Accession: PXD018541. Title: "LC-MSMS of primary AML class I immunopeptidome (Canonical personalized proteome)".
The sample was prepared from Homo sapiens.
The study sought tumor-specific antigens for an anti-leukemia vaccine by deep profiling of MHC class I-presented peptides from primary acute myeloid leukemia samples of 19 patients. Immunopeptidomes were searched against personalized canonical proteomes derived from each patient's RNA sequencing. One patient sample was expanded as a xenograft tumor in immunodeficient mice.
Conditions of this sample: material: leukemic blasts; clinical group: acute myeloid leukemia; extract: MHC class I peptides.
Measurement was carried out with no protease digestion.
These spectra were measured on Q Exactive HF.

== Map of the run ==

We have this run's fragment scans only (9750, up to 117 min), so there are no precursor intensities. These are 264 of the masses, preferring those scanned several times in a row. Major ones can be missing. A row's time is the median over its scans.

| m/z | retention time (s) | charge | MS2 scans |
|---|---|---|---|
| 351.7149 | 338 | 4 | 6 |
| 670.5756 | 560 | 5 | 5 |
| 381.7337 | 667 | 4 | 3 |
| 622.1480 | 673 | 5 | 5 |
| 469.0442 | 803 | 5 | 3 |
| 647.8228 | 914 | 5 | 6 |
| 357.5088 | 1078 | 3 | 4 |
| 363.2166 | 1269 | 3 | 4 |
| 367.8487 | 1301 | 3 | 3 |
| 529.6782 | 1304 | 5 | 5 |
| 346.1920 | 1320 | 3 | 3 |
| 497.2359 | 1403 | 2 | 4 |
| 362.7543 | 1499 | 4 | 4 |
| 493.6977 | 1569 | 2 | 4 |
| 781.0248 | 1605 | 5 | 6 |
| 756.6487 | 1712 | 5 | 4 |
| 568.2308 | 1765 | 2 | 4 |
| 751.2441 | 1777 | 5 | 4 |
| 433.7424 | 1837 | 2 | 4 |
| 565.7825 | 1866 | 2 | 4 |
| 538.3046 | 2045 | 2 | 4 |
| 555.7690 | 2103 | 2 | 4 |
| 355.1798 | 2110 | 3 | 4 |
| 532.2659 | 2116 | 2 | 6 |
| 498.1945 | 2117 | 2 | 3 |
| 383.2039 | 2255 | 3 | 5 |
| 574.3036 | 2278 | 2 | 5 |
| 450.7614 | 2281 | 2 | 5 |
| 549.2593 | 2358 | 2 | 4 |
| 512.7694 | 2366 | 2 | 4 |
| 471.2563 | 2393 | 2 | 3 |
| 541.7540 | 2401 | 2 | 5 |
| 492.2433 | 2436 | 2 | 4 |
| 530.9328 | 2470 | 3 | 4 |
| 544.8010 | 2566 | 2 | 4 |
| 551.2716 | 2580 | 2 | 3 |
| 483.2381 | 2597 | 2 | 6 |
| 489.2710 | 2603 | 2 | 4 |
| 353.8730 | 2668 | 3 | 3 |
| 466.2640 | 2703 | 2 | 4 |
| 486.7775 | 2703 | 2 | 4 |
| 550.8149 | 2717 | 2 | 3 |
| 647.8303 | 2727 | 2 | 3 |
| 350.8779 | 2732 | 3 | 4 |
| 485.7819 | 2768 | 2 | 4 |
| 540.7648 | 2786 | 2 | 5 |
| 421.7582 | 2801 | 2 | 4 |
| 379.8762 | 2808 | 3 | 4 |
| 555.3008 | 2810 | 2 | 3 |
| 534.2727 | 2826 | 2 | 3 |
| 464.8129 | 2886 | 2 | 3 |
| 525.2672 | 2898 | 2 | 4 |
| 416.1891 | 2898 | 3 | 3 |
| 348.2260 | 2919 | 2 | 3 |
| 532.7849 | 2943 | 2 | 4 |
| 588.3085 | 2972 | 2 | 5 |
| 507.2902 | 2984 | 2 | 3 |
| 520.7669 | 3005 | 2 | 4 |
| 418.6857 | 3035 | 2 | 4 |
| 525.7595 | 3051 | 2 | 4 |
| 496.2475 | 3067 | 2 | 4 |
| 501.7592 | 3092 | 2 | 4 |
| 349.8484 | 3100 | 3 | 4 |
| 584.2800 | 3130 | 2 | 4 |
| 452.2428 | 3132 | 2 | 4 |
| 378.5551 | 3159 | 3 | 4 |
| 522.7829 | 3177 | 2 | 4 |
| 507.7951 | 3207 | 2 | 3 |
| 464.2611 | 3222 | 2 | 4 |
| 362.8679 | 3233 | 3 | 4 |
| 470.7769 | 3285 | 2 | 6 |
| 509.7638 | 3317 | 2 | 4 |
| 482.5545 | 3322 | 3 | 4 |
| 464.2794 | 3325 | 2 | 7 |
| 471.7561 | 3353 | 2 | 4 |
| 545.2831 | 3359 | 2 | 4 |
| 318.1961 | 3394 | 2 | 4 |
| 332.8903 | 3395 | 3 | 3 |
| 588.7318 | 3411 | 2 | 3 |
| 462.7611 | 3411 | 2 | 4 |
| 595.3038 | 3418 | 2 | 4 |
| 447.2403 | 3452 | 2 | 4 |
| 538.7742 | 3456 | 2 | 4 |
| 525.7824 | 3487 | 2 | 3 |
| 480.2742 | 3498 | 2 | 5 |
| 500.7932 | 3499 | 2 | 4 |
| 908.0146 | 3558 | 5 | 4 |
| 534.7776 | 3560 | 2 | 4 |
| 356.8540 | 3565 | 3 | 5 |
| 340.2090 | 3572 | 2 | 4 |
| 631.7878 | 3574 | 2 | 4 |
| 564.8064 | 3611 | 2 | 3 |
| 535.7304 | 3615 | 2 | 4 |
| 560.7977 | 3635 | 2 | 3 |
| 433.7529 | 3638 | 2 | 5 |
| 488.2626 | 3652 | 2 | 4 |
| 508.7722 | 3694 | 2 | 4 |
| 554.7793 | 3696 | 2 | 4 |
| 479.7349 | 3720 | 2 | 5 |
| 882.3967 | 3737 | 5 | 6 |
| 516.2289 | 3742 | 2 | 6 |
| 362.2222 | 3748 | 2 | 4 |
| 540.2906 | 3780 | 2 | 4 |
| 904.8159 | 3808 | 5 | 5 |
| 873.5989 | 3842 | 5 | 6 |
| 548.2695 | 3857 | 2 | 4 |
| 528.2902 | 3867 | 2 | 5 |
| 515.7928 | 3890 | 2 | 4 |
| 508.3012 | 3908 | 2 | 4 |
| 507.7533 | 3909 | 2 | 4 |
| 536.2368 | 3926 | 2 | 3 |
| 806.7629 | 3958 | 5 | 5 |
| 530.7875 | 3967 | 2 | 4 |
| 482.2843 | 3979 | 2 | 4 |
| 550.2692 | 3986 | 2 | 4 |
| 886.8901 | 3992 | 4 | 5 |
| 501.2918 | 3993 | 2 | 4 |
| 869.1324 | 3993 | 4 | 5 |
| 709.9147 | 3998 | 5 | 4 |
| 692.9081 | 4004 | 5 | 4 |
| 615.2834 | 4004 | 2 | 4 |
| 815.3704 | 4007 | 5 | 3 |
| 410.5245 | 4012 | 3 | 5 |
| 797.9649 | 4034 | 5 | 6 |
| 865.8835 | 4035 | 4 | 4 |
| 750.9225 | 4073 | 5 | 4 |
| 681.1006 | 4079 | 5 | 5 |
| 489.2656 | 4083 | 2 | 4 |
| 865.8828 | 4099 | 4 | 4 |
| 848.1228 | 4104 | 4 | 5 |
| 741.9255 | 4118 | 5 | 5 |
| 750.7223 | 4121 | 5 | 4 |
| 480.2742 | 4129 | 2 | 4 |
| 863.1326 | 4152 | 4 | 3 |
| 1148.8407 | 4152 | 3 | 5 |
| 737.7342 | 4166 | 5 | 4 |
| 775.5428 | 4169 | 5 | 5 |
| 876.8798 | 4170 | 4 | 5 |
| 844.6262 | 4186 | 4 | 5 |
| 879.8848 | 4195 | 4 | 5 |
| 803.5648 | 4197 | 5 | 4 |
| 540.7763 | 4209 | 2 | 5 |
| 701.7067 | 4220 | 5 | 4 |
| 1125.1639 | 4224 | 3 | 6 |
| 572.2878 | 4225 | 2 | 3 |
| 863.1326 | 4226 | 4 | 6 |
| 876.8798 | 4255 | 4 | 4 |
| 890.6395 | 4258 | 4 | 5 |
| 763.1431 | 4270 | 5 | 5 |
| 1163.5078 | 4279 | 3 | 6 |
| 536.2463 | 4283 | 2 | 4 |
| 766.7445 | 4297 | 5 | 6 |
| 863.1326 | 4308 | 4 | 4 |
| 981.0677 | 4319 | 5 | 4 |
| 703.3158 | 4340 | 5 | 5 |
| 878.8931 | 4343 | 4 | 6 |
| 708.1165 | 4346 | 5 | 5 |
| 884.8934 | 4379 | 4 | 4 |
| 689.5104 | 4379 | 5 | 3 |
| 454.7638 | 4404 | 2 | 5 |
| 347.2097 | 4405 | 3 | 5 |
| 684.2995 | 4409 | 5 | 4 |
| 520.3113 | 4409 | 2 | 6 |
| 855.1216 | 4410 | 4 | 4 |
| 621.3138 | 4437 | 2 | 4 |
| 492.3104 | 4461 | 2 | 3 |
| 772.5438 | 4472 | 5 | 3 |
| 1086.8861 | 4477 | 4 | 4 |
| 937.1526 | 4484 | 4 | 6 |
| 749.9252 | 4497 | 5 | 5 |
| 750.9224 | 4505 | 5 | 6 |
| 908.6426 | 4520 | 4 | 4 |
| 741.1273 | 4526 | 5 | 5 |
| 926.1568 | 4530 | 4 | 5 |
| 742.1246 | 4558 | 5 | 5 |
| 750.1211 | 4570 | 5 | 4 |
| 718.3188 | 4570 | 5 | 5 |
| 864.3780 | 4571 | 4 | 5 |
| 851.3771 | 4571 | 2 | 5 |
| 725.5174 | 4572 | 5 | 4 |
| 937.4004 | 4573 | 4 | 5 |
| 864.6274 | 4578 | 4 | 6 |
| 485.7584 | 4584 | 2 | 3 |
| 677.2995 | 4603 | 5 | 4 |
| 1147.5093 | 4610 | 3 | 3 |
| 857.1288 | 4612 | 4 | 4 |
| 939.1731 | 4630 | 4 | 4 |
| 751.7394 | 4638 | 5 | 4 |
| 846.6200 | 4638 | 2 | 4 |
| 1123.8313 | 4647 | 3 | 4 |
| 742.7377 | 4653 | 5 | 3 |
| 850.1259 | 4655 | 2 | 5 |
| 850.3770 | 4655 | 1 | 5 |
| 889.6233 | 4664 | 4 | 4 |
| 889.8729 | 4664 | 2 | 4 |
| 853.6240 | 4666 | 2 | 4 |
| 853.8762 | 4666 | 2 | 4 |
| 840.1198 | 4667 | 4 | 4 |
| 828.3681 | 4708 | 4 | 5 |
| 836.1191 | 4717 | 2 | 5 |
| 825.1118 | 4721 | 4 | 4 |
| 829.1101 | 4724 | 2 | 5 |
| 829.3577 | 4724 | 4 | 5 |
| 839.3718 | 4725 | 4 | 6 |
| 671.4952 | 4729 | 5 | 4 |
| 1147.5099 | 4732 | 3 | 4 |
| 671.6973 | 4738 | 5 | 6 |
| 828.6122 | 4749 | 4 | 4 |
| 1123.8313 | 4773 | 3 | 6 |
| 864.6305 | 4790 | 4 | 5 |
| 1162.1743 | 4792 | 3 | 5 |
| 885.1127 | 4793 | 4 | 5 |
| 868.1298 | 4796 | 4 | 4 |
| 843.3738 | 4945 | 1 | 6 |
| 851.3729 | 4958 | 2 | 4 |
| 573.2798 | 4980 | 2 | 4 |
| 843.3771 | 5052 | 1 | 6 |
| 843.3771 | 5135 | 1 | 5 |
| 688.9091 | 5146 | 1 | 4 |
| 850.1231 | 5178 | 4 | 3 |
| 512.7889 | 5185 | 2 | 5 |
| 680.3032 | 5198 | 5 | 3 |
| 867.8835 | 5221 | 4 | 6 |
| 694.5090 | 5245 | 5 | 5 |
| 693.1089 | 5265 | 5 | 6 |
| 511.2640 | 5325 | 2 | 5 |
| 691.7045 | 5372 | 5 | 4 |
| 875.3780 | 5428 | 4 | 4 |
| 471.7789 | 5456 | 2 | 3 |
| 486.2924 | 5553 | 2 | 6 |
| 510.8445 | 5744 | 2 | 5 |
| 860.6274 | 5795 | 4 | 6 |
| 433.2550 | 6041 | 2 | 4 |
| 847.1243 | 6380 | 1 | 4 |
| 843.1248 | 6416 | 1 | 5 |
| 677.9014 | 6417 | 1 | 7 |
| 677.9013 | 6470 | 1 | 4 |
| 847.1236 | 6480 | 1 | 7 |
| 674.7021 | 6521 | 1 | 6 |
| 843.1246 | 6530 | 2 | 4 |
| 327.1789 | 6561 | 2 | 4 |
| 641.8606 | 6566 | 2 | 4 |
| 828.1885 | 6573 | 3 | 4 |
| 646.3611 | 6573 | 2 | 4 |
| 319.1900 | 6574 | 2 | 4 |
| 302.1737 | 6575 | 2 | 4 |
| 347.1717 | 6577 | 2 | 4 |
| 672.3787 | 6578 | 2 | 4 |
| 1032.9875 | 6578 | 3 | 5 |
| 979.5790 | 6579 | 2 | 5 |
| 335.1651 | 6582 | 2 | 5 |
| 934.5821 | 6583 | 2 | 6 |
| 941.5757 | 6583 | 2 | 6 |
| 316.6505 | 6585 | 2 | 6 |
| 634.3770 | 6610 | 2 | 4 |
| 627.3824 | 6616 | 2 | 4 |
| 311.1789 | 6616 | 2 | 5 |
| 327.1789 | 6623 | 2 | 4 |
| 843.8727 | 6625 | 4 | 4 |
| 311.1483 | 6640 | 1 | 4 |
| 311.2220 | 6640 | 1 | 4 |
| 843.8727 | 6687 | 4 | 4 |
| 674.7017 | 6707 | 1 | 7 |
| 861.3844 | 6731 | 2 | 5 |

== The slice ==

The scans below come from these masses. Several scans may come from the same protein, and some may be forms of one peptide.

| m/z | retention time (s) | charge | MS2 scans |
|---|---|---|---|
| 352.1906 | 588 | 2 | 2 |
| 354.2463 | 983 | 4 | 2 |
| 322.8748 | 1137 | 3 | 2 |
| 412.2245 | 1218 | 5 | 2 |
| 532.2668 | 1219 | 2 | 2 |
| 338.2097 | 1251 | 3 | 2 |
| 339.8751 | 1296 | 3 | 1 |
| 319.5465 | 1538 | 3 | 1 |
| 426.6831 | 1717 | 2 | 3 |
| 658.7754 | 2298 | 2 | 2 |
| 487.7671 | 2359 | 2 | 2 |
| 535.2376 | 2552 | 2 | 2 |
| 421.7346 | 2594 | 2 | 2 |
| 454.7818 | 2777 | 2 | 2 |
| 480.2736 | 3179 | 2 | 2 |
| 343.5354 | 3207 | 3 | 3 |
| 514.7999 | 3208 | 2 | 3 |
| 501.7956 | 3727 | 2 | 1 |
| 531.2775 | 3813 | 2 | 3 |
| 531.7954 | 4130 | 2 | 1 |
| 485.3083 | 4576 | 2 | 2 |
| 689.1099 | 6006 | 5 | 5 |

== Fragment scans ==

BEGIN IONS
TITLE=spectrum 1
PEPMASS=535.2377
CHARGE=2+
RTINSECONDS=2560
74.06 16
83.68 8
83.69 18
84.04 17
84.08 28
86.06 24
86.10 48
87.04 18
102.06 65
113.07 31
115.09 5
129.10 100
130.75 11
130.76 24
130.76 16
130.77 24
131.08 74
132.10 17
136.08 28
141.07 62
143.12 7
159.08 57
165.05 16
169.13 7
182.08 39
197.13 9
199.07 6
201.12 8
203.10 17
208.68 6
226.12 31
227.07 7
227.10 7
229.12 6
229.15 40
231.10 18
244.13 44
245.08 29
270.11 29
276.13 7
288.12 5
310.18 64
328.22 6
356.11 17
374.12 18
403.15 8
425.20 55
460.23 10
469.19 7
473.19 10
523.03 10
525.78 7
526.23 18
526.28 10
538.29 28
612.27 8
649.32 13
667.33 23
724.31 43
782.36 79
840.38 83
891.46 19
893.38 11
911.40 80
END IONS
Assignment: GTEDELDKY (high)
Peaks accounted for: 74.06 imm(T); 84.04 imm(E-H2O); 84.08 imm(K-NH3); 86.10 imm(L/I); 102.06 imm(E); 131.08 a2; 136.08 imm(Y); 141.07 b2-H2O; 159.08 b2; 182.08 y1; 201.12 int. LD-CO; 203.10 int. TE-CO; 227.07 int. ED-H2O; 229.12 int. LD; 231.10 int. TE; 244.13 int. DK; 245.08 int. ED; 270.11 b3-H2O; 288.12 b3; 310.18 y2; 356.11 int. EDE-H2O; 374.12 int. EDE; 403.15 b4; 425.20 y3; 473.19 int. DELD; 526.23 precursor-H2O++; 538.29 y4; 649.32 y5-H2O; 667.33 y5; 782.36 y6; 893.38 y7-H2O; 911.40 y7

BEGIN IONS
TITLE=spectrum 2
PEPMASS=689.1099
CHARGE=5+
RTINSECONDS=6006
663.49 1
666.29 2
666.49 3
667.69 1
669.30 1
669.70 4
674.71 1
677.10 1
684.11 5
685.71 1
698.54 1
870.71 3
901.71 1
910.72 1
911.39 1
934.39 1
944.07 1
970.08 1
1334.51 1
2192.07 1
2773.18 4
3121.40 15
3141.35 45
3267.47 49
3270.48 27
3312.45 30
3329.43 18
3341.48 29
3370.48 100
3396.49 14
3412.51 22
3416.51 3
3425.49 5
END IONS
Assignment: no confident match

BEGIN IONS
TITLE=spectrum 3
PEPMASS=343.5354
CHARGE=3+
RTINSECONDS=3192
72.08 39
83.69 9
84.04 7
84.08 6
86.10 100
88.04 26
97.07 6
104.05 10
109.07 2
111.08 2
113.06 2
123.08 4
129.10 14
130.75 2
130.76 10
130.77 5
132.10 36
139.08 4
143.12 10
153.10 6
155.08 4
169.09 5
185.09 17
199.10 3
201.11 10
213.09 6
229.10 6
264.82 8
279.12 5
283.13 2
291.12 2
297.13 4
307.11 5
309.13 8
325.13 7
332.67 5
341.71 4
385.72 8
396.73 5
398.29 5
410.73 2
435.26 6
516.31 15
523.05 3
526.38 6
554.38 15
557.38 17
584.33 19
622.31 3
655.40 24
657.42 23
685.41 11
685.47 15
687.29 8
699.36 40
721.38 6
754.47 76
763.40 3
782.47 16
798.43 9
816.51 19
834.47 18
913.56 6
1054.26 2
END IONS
Assignment: DPMKARVVL (high)
Peaks accounted for: 72.08 imm(V); 84.08 imm(K-NH3); 86.10 imm(L/I); 88.04 a1; 104.05 imm(M); 132.10 y1; 185.09 a2; 201.11 int. PM-CO; 213.09 b2; 229.10 int. PM; 557.38 y5; 584.33 int. PMKAR; 685.47 y6; 699.36 b6; 798.43 b7; 816.51 y7; 913.56 y8

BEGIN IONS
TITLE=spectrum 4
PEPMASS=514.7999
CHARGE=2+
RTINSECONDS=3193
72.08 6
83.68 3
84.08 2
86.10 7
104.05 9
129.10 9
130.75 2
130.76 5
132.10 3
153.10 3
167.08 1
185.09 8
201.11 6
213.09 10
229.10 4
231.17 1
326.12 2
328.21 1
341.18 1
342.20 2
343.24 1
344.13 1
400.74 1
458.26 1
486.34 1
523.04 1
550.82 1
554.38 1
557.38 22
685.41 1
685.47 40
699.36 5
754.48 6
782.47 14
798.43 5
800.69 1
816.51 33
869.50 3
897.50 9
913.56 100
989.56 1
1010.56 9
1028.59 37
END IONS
Same neutral mass as scan 3, at another charge and at about the same time. The peaks in common include scan 3's b2, b6, b7, y1, y5, y6, y7 and y8.
Assignment: DPMKARVVL (high)
Peaks accounted for: 72.08 imm(V); 84.08 imm(K-NH3); 86.10 imm(L/I); 104.05 imm(M); 132.10 y1; 185.09 a2; 201.11 int. PM-CO; 213.09 b2; 229.10 int. PM; 231.17 y2; 326.12 b3-H2O; 341.18 b6-H2O++; 343.24 y6++; 344.13 b3; 486.34 y4; 557.38 y5; 685.47 y6; 699.36 b6; 798.43 b7; 816.51 y7; 869.50 a8; 897.50 b8; 913.56 y8; 1028.59 precursor

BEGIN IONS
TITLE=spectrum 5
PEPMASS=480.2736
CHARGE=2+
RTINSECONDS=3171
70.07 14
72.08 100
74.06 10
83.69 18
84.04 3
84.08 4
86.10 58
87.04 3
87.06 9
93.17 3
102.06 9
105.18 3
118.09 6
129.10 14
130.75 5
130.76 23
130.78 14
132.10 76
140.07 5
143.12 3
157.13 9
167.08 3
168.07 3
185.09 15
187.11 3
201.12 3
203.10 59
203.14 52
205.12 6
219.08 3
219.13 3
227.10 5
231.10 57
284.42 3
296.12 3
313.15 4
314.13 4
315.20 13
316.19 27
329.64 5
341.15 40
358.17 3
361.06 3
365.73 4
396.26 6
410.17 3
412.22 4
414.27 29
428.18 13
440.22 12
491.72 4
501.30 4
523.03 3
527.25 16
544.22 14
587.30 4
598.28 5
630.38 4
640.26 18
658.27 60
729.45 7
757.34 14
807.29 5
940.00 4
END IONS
Assignment: TEVSKVPSL (low)
Peaks accounted for: 70.07 imm(P); 72.08 imm(V); 74.06 a1; 84.04 imm(E-H2O); 84.08 imm(K-NH3); 86.10 imm(L/I); 102.06 imm(E); 132.10 y1; 167.08 int. PS-H2O; 185.09 int. PS; 187.11 int. VS; 201.12 y2-H2O; 203.10 a2; 219.13 y2; 231.10 b2; 315.20 int. VSK; 316.19 y3; 414.27 int. VSKV; 630.38 y6; 729.45 y7

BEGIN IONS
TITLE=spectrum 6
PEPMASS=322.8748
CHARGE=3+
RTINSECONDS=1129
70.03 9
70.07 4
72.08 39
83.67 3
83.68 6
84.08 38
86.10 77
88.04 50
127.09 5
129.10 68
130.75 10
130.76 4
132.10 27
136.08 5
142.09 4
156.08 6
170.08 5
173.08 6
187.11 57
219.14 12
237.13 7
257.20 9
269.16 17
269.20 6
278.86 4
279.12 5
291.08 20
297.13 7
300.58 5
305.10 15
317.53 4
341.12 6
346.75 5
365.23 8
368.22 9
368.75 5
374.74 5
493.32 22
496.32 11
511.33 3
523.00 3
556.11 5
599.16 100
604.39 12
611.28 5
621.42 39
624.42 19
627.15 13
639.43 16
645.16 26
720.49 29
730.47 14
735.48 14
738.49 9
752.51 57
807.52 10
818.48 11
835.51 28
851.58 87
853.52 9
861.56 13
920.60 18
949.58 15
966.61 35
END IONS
Assignment: DVKKKVHL (high)
Peaks accounted for: 72.08 imm(V); 84.08 imm(K-NH3); 86.10 imm(L/I); 88.04 a1; 132.10 y1; 187.11 a2; 237.13 int. VH; 257.20 int. KK; 269.16 y2; 365.23 int. KVH; 493.32 int. KKVH; 496.32 y4; 624.42 y5; 735.48 y6-NH3; 752.51 y6; 807.52 a7; 818.48 b7-NH3; 835.51 b7; 851.58 y7; 966.61 precursor

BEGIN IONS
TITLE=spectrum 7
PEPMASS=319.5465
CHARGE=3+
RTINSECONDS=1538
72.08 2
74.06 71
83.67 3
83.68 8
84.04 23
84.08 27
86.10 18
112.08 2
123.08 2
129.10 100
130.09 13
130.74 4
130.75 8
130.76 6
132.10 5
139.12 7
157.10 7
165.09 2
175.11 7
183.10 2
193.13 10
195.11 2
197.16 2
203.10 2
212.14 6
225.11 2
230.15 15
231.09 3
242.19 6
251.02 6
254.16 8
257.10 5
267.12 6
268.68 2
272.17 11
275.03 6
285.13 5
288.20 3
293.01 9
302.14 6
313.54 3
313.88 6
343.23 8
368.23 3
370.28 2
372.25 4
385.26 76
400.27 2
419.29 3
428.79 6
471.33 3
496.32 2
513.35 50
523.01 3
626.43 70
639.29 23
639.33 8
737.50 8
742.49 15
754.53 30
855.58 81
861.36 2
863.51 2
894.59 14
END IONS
Assignment: TTKIKPRL (fairly high)
Peaks accounted for: 74.06 a1; 84.08 imm(K-NH3); 86.10 imm(L/I); 132.10 y1; 157.10 b3-H2O++; 175.11 a2; 193.13 y3++; 203.10 b2; 212.14 int. TK-H2O; 230.15 int. TK; 242.19 int. KI; 254.16 int. PR; 288.20 y2; 313.54 precursor-H2O+++; 343.23 int. TKI; 368.23 y3-NH3; 370.28 int. KIK; 385.26 y3; 419.29 y7-H2O++; 471.33 int. TKIK; 496.32 y4-NH3; 513.35 y4; 626.43 y5; 737.50 y6-NH3; 754.53 y6; 855.58 y7

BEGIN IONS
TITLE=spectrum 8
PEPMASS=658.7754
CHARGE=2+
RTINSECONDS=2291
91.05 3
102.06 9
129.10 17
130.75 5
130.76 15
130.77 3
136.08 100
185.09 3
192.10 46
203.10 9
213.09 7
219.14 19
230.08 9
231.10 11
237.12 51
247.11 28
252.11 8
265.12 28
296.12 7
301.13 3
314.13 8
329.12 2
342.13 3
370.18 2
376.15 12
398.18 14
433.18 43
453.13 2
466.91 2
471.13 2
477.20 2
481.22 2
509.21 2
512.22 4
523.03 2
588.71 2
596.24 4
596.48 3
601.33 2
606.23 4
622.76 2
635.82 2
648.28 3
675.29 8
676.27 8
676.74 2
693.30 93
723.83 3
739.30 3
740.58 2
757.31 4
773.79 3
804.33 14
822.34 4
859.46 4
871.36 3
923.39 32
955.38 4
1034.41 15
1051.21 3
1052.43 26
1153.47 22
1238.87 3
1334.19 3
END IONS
Assignment: YTETEPYHNY (high)
Peaks accounted for: 102.06 imm(E); 136.08 imm(Y); 203.10 int. TE-CO; 213.09 int. TE-H2O; 231.10 int. TE; 237.12 a2; 247.11 b2-H2O; 252.11 int. HN; 265.12 b2; 296.12 y2; 301.13 int. YH; 376.15 b3-H2O; 398.18 int. PYH; 433.18 y3; 477.20 b4-H2O; 512.22 int. PYHN; 596.24 y4; 676.27 y5-NH3; 693.30 y5; 804.33 y6-H2O; 822.34 y6; 923.39 y7; 1034.41 y8-H2O; 1052.43 y8; 1153.47 y9

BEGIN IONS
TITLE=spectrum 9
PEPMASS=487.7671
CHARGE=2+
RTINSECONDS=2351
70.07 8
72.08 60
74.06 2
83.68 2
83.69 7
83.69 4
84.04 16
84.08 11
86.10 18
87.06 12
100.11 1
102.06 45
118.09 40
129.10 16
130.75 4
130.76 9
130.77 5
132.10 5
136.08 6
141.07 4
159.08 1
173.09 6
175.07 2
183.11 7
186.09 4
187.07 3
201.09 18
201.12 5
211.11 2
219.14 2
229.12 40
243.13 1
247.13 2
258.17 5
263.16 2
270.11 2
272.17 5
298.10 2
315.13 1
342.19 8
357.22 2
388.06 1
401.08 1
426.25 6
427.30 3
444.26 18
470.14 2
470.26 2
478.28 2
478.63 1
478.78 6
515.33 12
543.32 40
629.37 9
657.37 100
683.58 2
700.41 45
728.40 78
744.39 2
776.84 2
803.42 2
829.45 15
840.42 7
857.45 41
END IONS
Assignment: RLSSVNAEV (high)
Peaks accounted for: 72.08 imm(V); 84.04 imm(E-H2O); 86.10 imm(L/I); 87.06 imm(N); 102.06 imm(E); 118.09 y1; 173.09 int. AE-CO; 175.07 int. SS; 183.11 int. LS-H2O; 186.09 int. NA; 201.09 int. AE; 201.12 int. LS; 229.12 y2-H2O; 247.13 y2; 263.16 b5-H2O++; 272.17 b5++; 315.13 int. NAE; 357.22 b3; 426.25 b4-H2O; 444.26 b4; 515.33 a5; 543.32 b5; 629.37 a6; 657.37 b6; 700.41 a7; 728.40 b7; 829.45 a8; 840.42 b8-NH3; 857.45 b8

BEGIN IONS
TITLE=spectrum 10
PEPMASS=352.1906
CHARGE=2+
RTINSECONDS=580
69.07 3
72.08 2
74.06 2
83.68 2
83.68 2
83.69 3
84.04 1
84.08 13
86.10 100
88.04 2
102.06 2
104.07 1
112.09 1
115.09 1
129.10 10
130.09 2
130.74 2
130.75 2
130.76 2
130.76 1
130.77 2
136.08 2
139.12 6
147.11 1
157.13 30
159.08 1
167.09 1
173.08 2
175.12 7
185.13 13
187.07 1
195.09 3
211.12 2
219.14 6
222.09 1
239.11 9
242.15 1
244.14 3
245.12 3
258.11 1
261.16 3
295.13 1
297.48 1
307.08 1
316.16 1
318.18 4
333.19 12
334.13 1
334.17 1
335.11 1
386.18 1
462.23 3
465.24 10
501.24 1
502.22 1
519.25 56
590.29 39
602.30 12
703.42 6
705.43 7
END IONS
Assignment: IAGEASR (fairly high) or ALNSGGGK (very low)
Peaks accounted for (top candidate): 84.04 imm(E-H2O); 86.10 imm(L/I); 102.06 imm(E); 112.09 imm(R-NH3); 157.13 a2; 159.08 int. AS; 175.12 y1; 185.13 b2; 187.07 int. GE; 242.15 b3; 244.14 y2-H2O; 245.12 y2-NH3; 258.11 int. AGE; 316.16 y3-NH3; 333.19 y3; 462.23 y4; 501.24 y5-H2O; 502.22 y5-NH3; 519.25 y5; 590.29 y6

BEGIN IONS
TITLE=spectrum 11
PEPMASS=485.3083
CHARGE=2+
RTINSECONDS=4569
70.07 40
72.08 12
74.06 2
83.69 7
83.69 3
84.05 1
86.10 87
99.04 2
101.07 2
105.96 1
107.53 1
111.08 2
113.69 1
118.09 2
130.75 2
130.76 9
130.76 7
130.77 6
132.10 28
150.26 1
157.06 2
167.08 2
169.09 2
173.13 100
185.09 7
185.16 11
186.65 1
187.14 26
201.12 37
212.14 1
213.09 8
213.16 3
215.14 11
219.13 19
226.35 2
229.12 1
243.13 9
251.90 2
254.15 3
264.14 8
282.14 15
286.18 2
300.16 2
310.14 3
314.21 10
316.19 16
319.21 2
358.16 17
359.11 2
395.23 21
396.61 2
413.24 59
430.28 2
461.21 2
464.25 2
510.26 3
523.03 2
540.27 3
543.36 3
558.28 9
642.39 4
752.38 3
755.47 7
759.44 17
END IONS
Assignment: AKQVKSLPV (very low) or TLLVRATPV (very low)
Peaks accounted for (top candidate): 70.07 imm(P); 72.08 imm(V); 84.05 imm(Q-NH3); 86.10 imm(L/I); 101.07 imm(Q); 118.09 y1; 215.14 y2; 642.39 b6; 755.47 b7
Probable co-eluting peptide: SILEDPPSI/2 at m/z 485.76, with 132.10 y1; 201.12 b2; 219.13 y2; 314.21 b3; 316.19 y3; 413.24 y4; 558.28 b5; 752.38 b7

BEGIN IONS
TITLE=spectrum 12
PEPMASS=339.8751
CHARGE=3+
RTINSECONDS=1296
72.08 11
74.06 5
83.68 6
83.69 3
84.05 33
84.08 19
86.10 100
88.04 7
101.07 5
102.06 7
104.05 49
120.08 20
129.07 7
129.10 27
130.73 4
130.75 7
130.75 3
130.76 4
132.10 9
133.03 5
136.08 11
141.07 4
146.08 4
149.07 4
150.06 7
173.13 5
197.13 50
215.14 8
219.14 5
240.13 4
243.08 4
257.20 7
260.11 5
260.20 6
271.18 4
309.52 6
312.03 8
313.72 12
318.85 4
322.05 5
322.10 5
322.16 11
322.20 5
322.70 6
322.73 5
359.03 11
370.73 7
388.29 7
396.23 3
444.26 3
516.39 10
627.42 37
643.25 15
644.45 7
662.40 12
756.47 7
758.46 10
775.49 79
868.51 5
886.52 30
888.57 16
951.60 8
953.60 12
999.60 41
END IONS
Assignment: ELMQKKKL (high)
Peaks accounted for: 84.05 imm(E-H2O); 84.08 imm(K-NH3); 86.10 imm(L/I); 101.07 imm(Q); 102.06 a1; 104.05 imm(M); 132.10 y1; 215.14 a2; 257.20 int. KK; 260.11 int. MQ; 260.20 y2; 322.73 y5++; 388.29 y3; 516.39 y4; 627.42 y5-NH3; 644.45 y5; 758.46 y6-NH3; 775.49 y6; 868.51 b7-H2O; 886.52 b7; 888.57 y7

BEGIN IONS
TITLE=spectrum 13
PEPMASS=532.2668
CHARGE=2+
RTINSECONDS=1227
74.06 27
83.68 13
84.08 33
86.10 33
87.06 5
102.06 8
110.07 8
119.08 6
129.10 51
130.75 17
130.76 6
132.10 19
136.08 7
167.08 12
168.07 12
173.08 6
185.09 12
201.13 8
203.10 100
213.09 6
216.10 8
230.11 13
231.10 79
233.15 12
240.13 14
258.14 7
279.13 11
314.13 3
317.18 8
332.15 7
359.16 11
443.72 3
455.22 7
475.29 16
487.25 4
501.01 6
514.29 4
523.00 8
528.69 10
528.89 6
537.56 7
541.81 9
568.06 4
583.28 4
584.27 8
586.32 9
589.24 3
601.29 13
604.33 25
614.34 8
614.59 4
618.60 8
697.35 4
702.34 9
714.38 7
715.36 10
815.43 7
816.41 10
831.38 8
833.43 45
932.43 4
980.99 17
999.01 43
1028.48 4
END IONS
Assignment: TETQEKNTL (high)
Peaks accounted for: 74.06 a1; 84.08 imm(K-NH3); 86.10 imm(L/I); 87.06 imm(N); 102.06 imm(E); 132.10 y1; 203.10 a2; 213.09 b2-H2O; 216.10 int. NT; 230.11 int. TQ; 231.10 b2; 233.15 y2; 240.13 int. EK-H2O; 258.14 int. EK; 314.13 b3-H2O; 332.15 b3; 359.16 int. ETQ; 475.29 y4; 487.25 int. TQEK; 586.32 y5-H2O; 589.24 b5; 604.33 y5; 714.38 y6-H2O; 715.36 y6-NH3; 815.43 y7-H2O; 816.41 y7-NH3; 831.38 b7; 833.43 y7; 932.43 b8

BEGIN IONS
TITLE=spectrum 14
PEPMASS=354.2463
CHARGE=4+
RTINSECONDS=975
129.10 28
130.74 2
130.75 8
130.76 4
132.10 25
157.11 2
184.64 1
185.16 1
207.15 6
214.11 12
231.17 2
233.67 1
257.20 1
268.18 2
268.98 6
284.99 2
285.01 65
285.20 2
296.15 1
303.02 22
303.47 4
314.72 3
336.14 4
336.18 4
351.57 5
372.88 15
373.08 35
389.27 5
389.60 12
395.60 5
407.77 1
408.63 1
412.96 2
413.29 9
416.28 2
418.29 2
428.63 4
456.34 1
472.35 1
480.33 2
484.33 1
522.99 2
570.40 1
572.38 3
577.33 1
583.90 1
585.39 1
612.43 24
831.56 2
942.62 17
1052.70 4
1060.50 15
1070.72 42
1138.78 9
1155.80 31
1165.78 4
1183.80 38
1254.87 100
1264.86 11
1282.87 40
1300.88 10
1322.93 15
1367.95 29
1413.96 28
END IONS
Assignment: RKKAKTTKKIVL (high)
Peaks accounted for: 132.10 y1; 207.15 b3++; 231.17 y2; 233.67 b4-H2O++; 268.18 b2-NH3; 285.20 b2; 407.77 b7++; 456.34 a4; 472.35 y4; 484.33 b4; 612.43 b5; 942.62 b8; 1052.70 b9-H2O; 1070.72 b9; 1155.80 a10; 1165.78 b10-H2O; 1183.80 b10; 1254.87 a11; 1264.86 b11-H2O; 1282.87 b11; 1413.96 precursor

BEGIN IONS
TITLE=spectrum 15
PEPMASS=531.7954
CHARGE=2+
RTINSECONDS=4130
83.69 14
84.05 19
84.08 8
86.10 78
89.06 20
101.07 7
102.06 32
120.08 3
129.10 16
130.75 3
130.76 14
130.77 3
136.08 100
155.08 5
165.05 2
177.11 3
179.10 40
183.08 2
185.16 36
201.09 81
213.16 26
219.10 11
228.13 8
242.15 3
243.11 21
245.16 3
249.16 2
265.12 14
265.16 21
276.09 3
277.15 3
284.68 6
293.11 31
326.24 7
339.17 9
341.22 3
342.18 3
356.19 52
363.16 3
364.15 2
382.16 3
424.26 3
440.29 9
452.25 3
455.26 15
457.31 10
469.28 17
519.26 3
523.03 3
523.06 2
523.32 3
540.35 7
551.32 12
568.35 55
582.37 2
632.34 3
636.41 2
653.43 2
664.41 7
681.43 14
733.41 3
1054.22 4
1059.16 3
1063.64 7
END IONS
Assignment: no peptide assigned

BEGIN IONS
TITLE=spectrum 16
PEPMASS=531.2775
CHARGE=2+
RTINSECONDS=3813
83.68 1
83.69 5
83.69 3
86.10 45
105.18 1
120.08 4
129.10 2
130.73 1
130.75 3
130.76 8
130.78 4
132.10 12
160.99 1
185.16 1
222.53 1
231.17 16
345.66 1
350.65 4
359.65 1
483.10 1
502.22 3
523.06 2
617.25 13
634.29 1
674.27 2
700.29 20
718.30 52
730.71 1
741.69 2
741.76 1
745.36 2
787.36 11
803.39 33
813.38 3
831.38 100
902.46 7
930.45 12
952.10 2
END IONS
Assignment: RETDDTLVL (high)
Peaks accounted for: 86.10 imm(L/I); 132.10 y1; 231.17 y2; 350.65 b6-H2O++; 359.65 b6++; 502.22 b4; 617.25 b5; 700.29 b6-H2O; 718.30 b6; 803.39 a7; 813.38 b7-H2O; 831.38 b7; 902.46 a8; 930.45 b8

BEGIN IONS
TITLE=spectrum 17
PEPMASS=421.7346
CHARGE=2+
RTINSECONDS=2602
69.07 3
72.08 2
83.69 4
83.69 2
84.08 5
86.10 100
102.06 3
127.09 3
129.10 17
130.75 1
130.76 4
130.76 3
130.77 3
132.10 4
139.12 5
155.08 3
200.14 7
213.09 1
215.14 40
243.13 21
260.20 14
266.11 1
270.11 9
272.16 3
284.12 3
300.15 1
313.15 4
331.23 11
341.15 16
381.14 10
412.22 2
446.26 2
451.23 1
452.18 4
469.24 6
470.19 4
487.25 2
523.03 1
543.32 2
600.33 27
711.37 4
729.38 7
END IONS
Assignment: IEGPDAKL (high)
Peaks accounted for: 84.08 imm(K-NH3); 86.10 imm(L/I); 102.06 imm(E); 127.09 int. GP-CO; 132.10 y1; 155.08 int. GP; 200.14 int. AK; 213.09 int. PD; 215.14 a2; 243.13 b2; 260.20 y2; 266.11 int. EGP-H2O; 270.11 int. GPD; 272.16 y5++; 284.12 int. EGP; 300.15 b3; 331.23 y3; 341.15 int. GPDA; 412.22 int. PDAK; 446.26 y4; 543.32 y5; 600.33 y6; 711.37 b7; 729.38 y7

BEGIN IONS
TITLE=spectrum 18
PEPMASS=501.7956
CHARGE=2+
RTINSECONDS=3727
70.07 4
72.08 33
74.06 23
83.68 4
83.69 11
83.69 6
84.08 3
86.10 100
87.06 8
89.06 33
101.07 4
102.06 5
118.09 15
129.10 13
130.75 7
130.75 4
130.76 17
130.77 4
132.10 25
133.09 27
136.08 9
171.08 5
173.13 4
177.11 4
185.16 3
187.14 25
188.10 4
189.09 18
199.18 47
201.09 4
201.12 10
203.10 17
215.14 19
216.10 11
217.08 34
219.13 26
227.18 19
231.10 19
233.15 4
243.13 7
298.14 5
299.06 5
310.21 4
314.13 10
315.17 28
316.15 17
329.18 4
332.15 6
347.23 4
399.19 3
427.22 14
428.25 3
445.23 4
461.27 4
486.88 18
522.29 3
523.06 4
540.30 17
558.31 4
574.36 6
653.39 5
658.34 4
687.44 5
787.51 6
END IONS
Assignment: SEVLINSKL (high)
Peaks accounted for: 72.08 imm(V); 84.08 imm(K-NH3); 86.10 imm(L/I); 87.06 imm(N); 102.06 imm(E); 132.10 y1; 189.09 a2; 217.08 b2; 298.14 b3-H2O; 315.17 int. INS; 316.15 b3; 347.23 y3; 428.25 int. LINS; 461.27 y4; 574.36 y5; 687.44 y6

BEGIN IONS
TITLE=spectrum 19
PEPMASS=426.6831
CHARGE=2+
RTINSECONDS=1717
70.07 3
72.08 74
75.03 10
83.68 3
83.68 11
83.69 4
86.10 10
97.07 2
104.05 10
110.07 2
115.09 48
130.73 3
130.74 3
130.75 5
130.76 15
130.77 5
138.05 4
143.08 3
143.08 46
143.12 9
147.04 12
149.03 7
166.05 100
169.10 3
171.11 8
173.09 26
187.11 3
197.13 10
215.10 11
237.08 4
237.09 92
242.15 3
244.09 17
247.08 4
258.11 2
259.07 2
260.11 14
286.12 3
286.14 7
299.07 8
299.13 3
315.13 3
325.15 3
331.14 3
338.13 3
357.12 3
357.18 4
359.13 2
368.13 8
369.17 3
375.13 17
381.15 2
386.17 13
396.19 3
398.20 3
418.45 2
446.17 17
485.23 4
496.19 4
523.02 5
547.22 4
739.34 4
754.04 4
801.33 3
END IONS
Assignment: AAVDAGMAM(ox) (high)
Peaks accounted for: 72.08 imm(V); 104.05 imm(M); 115.09 a2; 143.08 b2; 143.12 int. AV-CO; 166.05 y1; 171.11 int. AV; 173.09 y2-CH4SO; 187.11 int. VD-CO; 215.10 int. VD; 237.09 y2; 242.15 b3; 244.09 int. DAG; 260.11 int. AGM; 286.14 int. AVD; 331.14 int. AGMA; 357.18 b4; 368.13 y3; 375.13 int. DAGM; 485.23 b6; 496.19 y5; 547.22 y6-CH4SO

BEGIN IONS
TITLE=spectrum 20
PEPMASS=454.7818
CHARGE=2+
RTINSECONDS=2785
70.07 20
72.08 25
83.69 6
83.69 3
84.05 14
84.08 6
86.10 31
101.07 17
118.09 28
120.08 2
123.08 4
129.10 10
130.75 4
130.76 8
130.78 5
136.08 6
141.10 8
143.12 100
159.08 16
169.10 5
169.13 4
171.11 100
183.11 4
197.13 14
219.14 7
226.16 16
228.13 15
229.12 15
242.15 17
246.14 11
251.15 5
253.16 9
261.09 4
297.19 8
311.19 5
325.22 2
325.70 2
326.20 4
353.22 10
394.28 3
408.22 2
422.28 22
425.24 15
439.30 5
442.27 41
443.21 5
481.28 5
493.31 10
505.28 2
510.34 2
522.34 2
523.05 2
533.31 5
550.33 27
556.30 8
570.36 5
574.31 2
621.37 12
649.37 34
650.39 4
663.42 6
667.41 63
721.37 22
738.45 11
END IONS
Assignment: GLAPKPVQV (high)
Peaks accounted for: 70.07 imm(P); 72.08 imm(V); 84.05 imm(Q-NH3); 84.08 imm(K-NH3); 86.10 imm(L/I); 101.07 imm(Q); 118.09 y1; 141.10 int. AP-CO; 143.12 a2; 169.10 int. AP; 169.13 int. PV-CO; 171.11 b2; 197.13 int. PV; 226.16 int. PK; 228.13 y2-H2O; 229.12 y2-NH3; 242.15 b3; 246.14 y2; 297.19 int. APK; 325.22 int. KPV; 325.70 y6-NH3++; 422.28 int. PKPV; 425.24 y4-NH3; 442.27 y4; 550.33 int. PKPVQ; 570.36 y5; 650.39 y6-NH3; 663.42 b7; 667.41 y6; 738.45 y7

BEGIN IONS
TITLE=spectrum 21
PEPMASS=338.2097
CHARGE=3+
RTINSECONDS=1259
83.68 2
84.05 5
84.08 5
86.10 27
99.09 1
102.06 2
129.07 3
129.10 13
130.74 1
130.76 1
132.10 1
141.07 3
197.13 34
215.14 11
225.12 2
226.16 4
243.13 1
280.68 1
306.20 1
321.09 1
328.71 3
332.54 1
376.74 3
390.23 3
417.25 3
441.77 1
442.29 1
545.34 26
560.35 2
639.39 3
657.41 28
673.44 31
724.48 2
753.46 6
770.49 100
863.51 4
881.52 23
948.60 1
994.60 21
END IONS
Assignment: ELPKKREL (high)
Peaks accounted for: 84.05 imm(E-H2O); 84.08 imm(K-NH3); 86.10 imm(L/I); 102.06 a1; 132.10 y1; 215.14 a2; 225.12 b2-H2O; 226.16 int. PK; 243.13 b2; 328.71 y5-NH3++; 376.74 b6++; 417.25 y3; 442.29 y7++; 545.34 y4; 639.39 int. PKKRE; 673.44 y5; 753.46 y6-NH3; 770.49 y6; 863.51 b7-H2O; 881.52 b7

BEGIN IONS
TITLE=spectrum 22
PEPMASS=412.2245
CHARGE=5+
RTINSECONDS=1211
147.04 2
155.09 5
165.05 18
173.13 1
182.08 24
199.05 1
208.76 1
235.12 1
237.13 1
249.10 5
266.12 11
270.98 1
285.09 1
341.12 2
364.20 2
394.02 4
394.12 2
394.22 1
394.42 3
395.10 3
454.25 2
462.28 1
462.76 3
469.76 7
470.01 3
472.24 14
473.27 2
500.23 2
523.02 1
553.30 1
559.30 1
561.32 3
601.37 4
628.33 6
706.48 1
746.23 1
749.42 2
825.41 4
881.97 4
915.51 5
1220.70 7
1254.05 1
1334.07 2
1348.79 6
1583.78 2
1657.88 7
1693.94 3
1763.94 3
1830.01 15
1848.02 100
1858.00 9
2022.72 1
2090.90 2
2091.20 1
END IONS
Assignment: HQPHKVTQYKKGKDSLY (high)
Peaks accounted for: 182.08 y1; 249.10 b2-NH3; 266.12 b2; 364.20 b6++; 462.28 int. PHKV; 472.24 a4; 500.23 b4; 559.30 b14+++; 628.33 b5; 881.97 b15++; 1657.88 b14-H2O; 1858.00 b16-H2O

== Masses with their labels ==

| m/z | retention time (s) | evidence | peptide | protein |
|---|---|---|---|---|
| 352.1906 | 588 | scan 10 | IAGEASR | - |
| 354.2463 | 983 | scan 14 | RKKAKTTKKIVL | RPL36A (or a close relative) |
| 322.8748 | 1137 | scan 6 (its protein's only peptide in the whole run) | DVKKKVHL | PRIM1 (rests on one peptide) |
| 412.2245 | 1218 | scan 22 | HQPHKVTQYKKGKDSLY | RPL36A (or a close relative) |
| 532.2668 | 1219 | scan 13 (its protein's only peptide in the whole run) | TETQEKNTL | TMSB10 (rests on one peptide) |
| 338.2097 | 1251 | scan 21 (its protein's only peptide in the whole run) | ELPKKREL | ZC3H4 (rests on one peptide) |
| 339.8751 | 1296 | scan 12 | ELMQKKKL | ITSN2 |
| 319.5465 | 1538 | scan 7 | TTKIKPRL | AHNAK (or a close relative) |
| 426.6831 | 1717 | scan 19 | AAVDAGMAM(ox) | PTBP1 |
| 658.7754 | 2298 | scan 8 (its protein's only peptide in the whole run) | YTETEPYHNY | ZC3H18 (rests on one peptide) |
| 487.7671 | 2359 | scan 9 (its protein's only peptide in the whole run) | RLSSVNAEV | ADGRE1 (rests on one peptide) |
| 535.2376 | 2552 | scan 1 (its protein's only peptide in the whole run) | GTEDELDKY | TPM3 (or a close relative) (rests on one peptide) |
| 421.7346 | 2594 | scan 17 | IEGPDAKL | AHNAK |
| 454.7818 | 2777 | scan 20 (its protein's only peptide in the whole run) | GLAPKPVQV | NBEAL2 (rests on one peptide) |
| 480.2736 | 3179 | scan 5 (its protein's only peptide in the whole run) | TEVSKVPSL (uncertain) | EXT2, if the peptide is right (rests on one peptide) |
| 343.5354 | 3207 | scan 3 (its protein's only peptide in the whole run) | DPMKARVVL | SRP9 (rests on one peptide) |
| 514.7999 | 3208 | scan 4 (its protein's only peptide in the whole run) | DPMKARVVL | SRP9 (rests on one peptide) |
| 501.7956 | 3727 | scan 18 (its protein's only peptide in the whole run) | SEVLINSKL | ATP8B4 (rests on one peptide) |
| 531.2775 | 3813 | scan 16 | RETDDTLVL | DDB1 |
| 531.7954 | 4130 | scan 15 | unlabelled | - |
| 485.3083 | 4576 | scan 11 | AKQVKSLPV (only a guess) | - |
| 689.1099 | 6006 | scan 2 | unlabelled | - |

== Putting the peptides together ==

- Scans 7 and 17: 2 peptides of Neuroblast differentiation-associated protein AHNAK (AHNAK, Q09666). These scans cover residues 126-133 and 1427-1434 of its 5890 residues. 1 of the peptides could also come from a close relative.
- Scans 14 and 22: 2 peptides of Large ribosomal subunit protein eL42 (RPL36A, P83881). These scans cover residues 18-34 and 57-68 of its 106 residues. Each could also come from a close relative.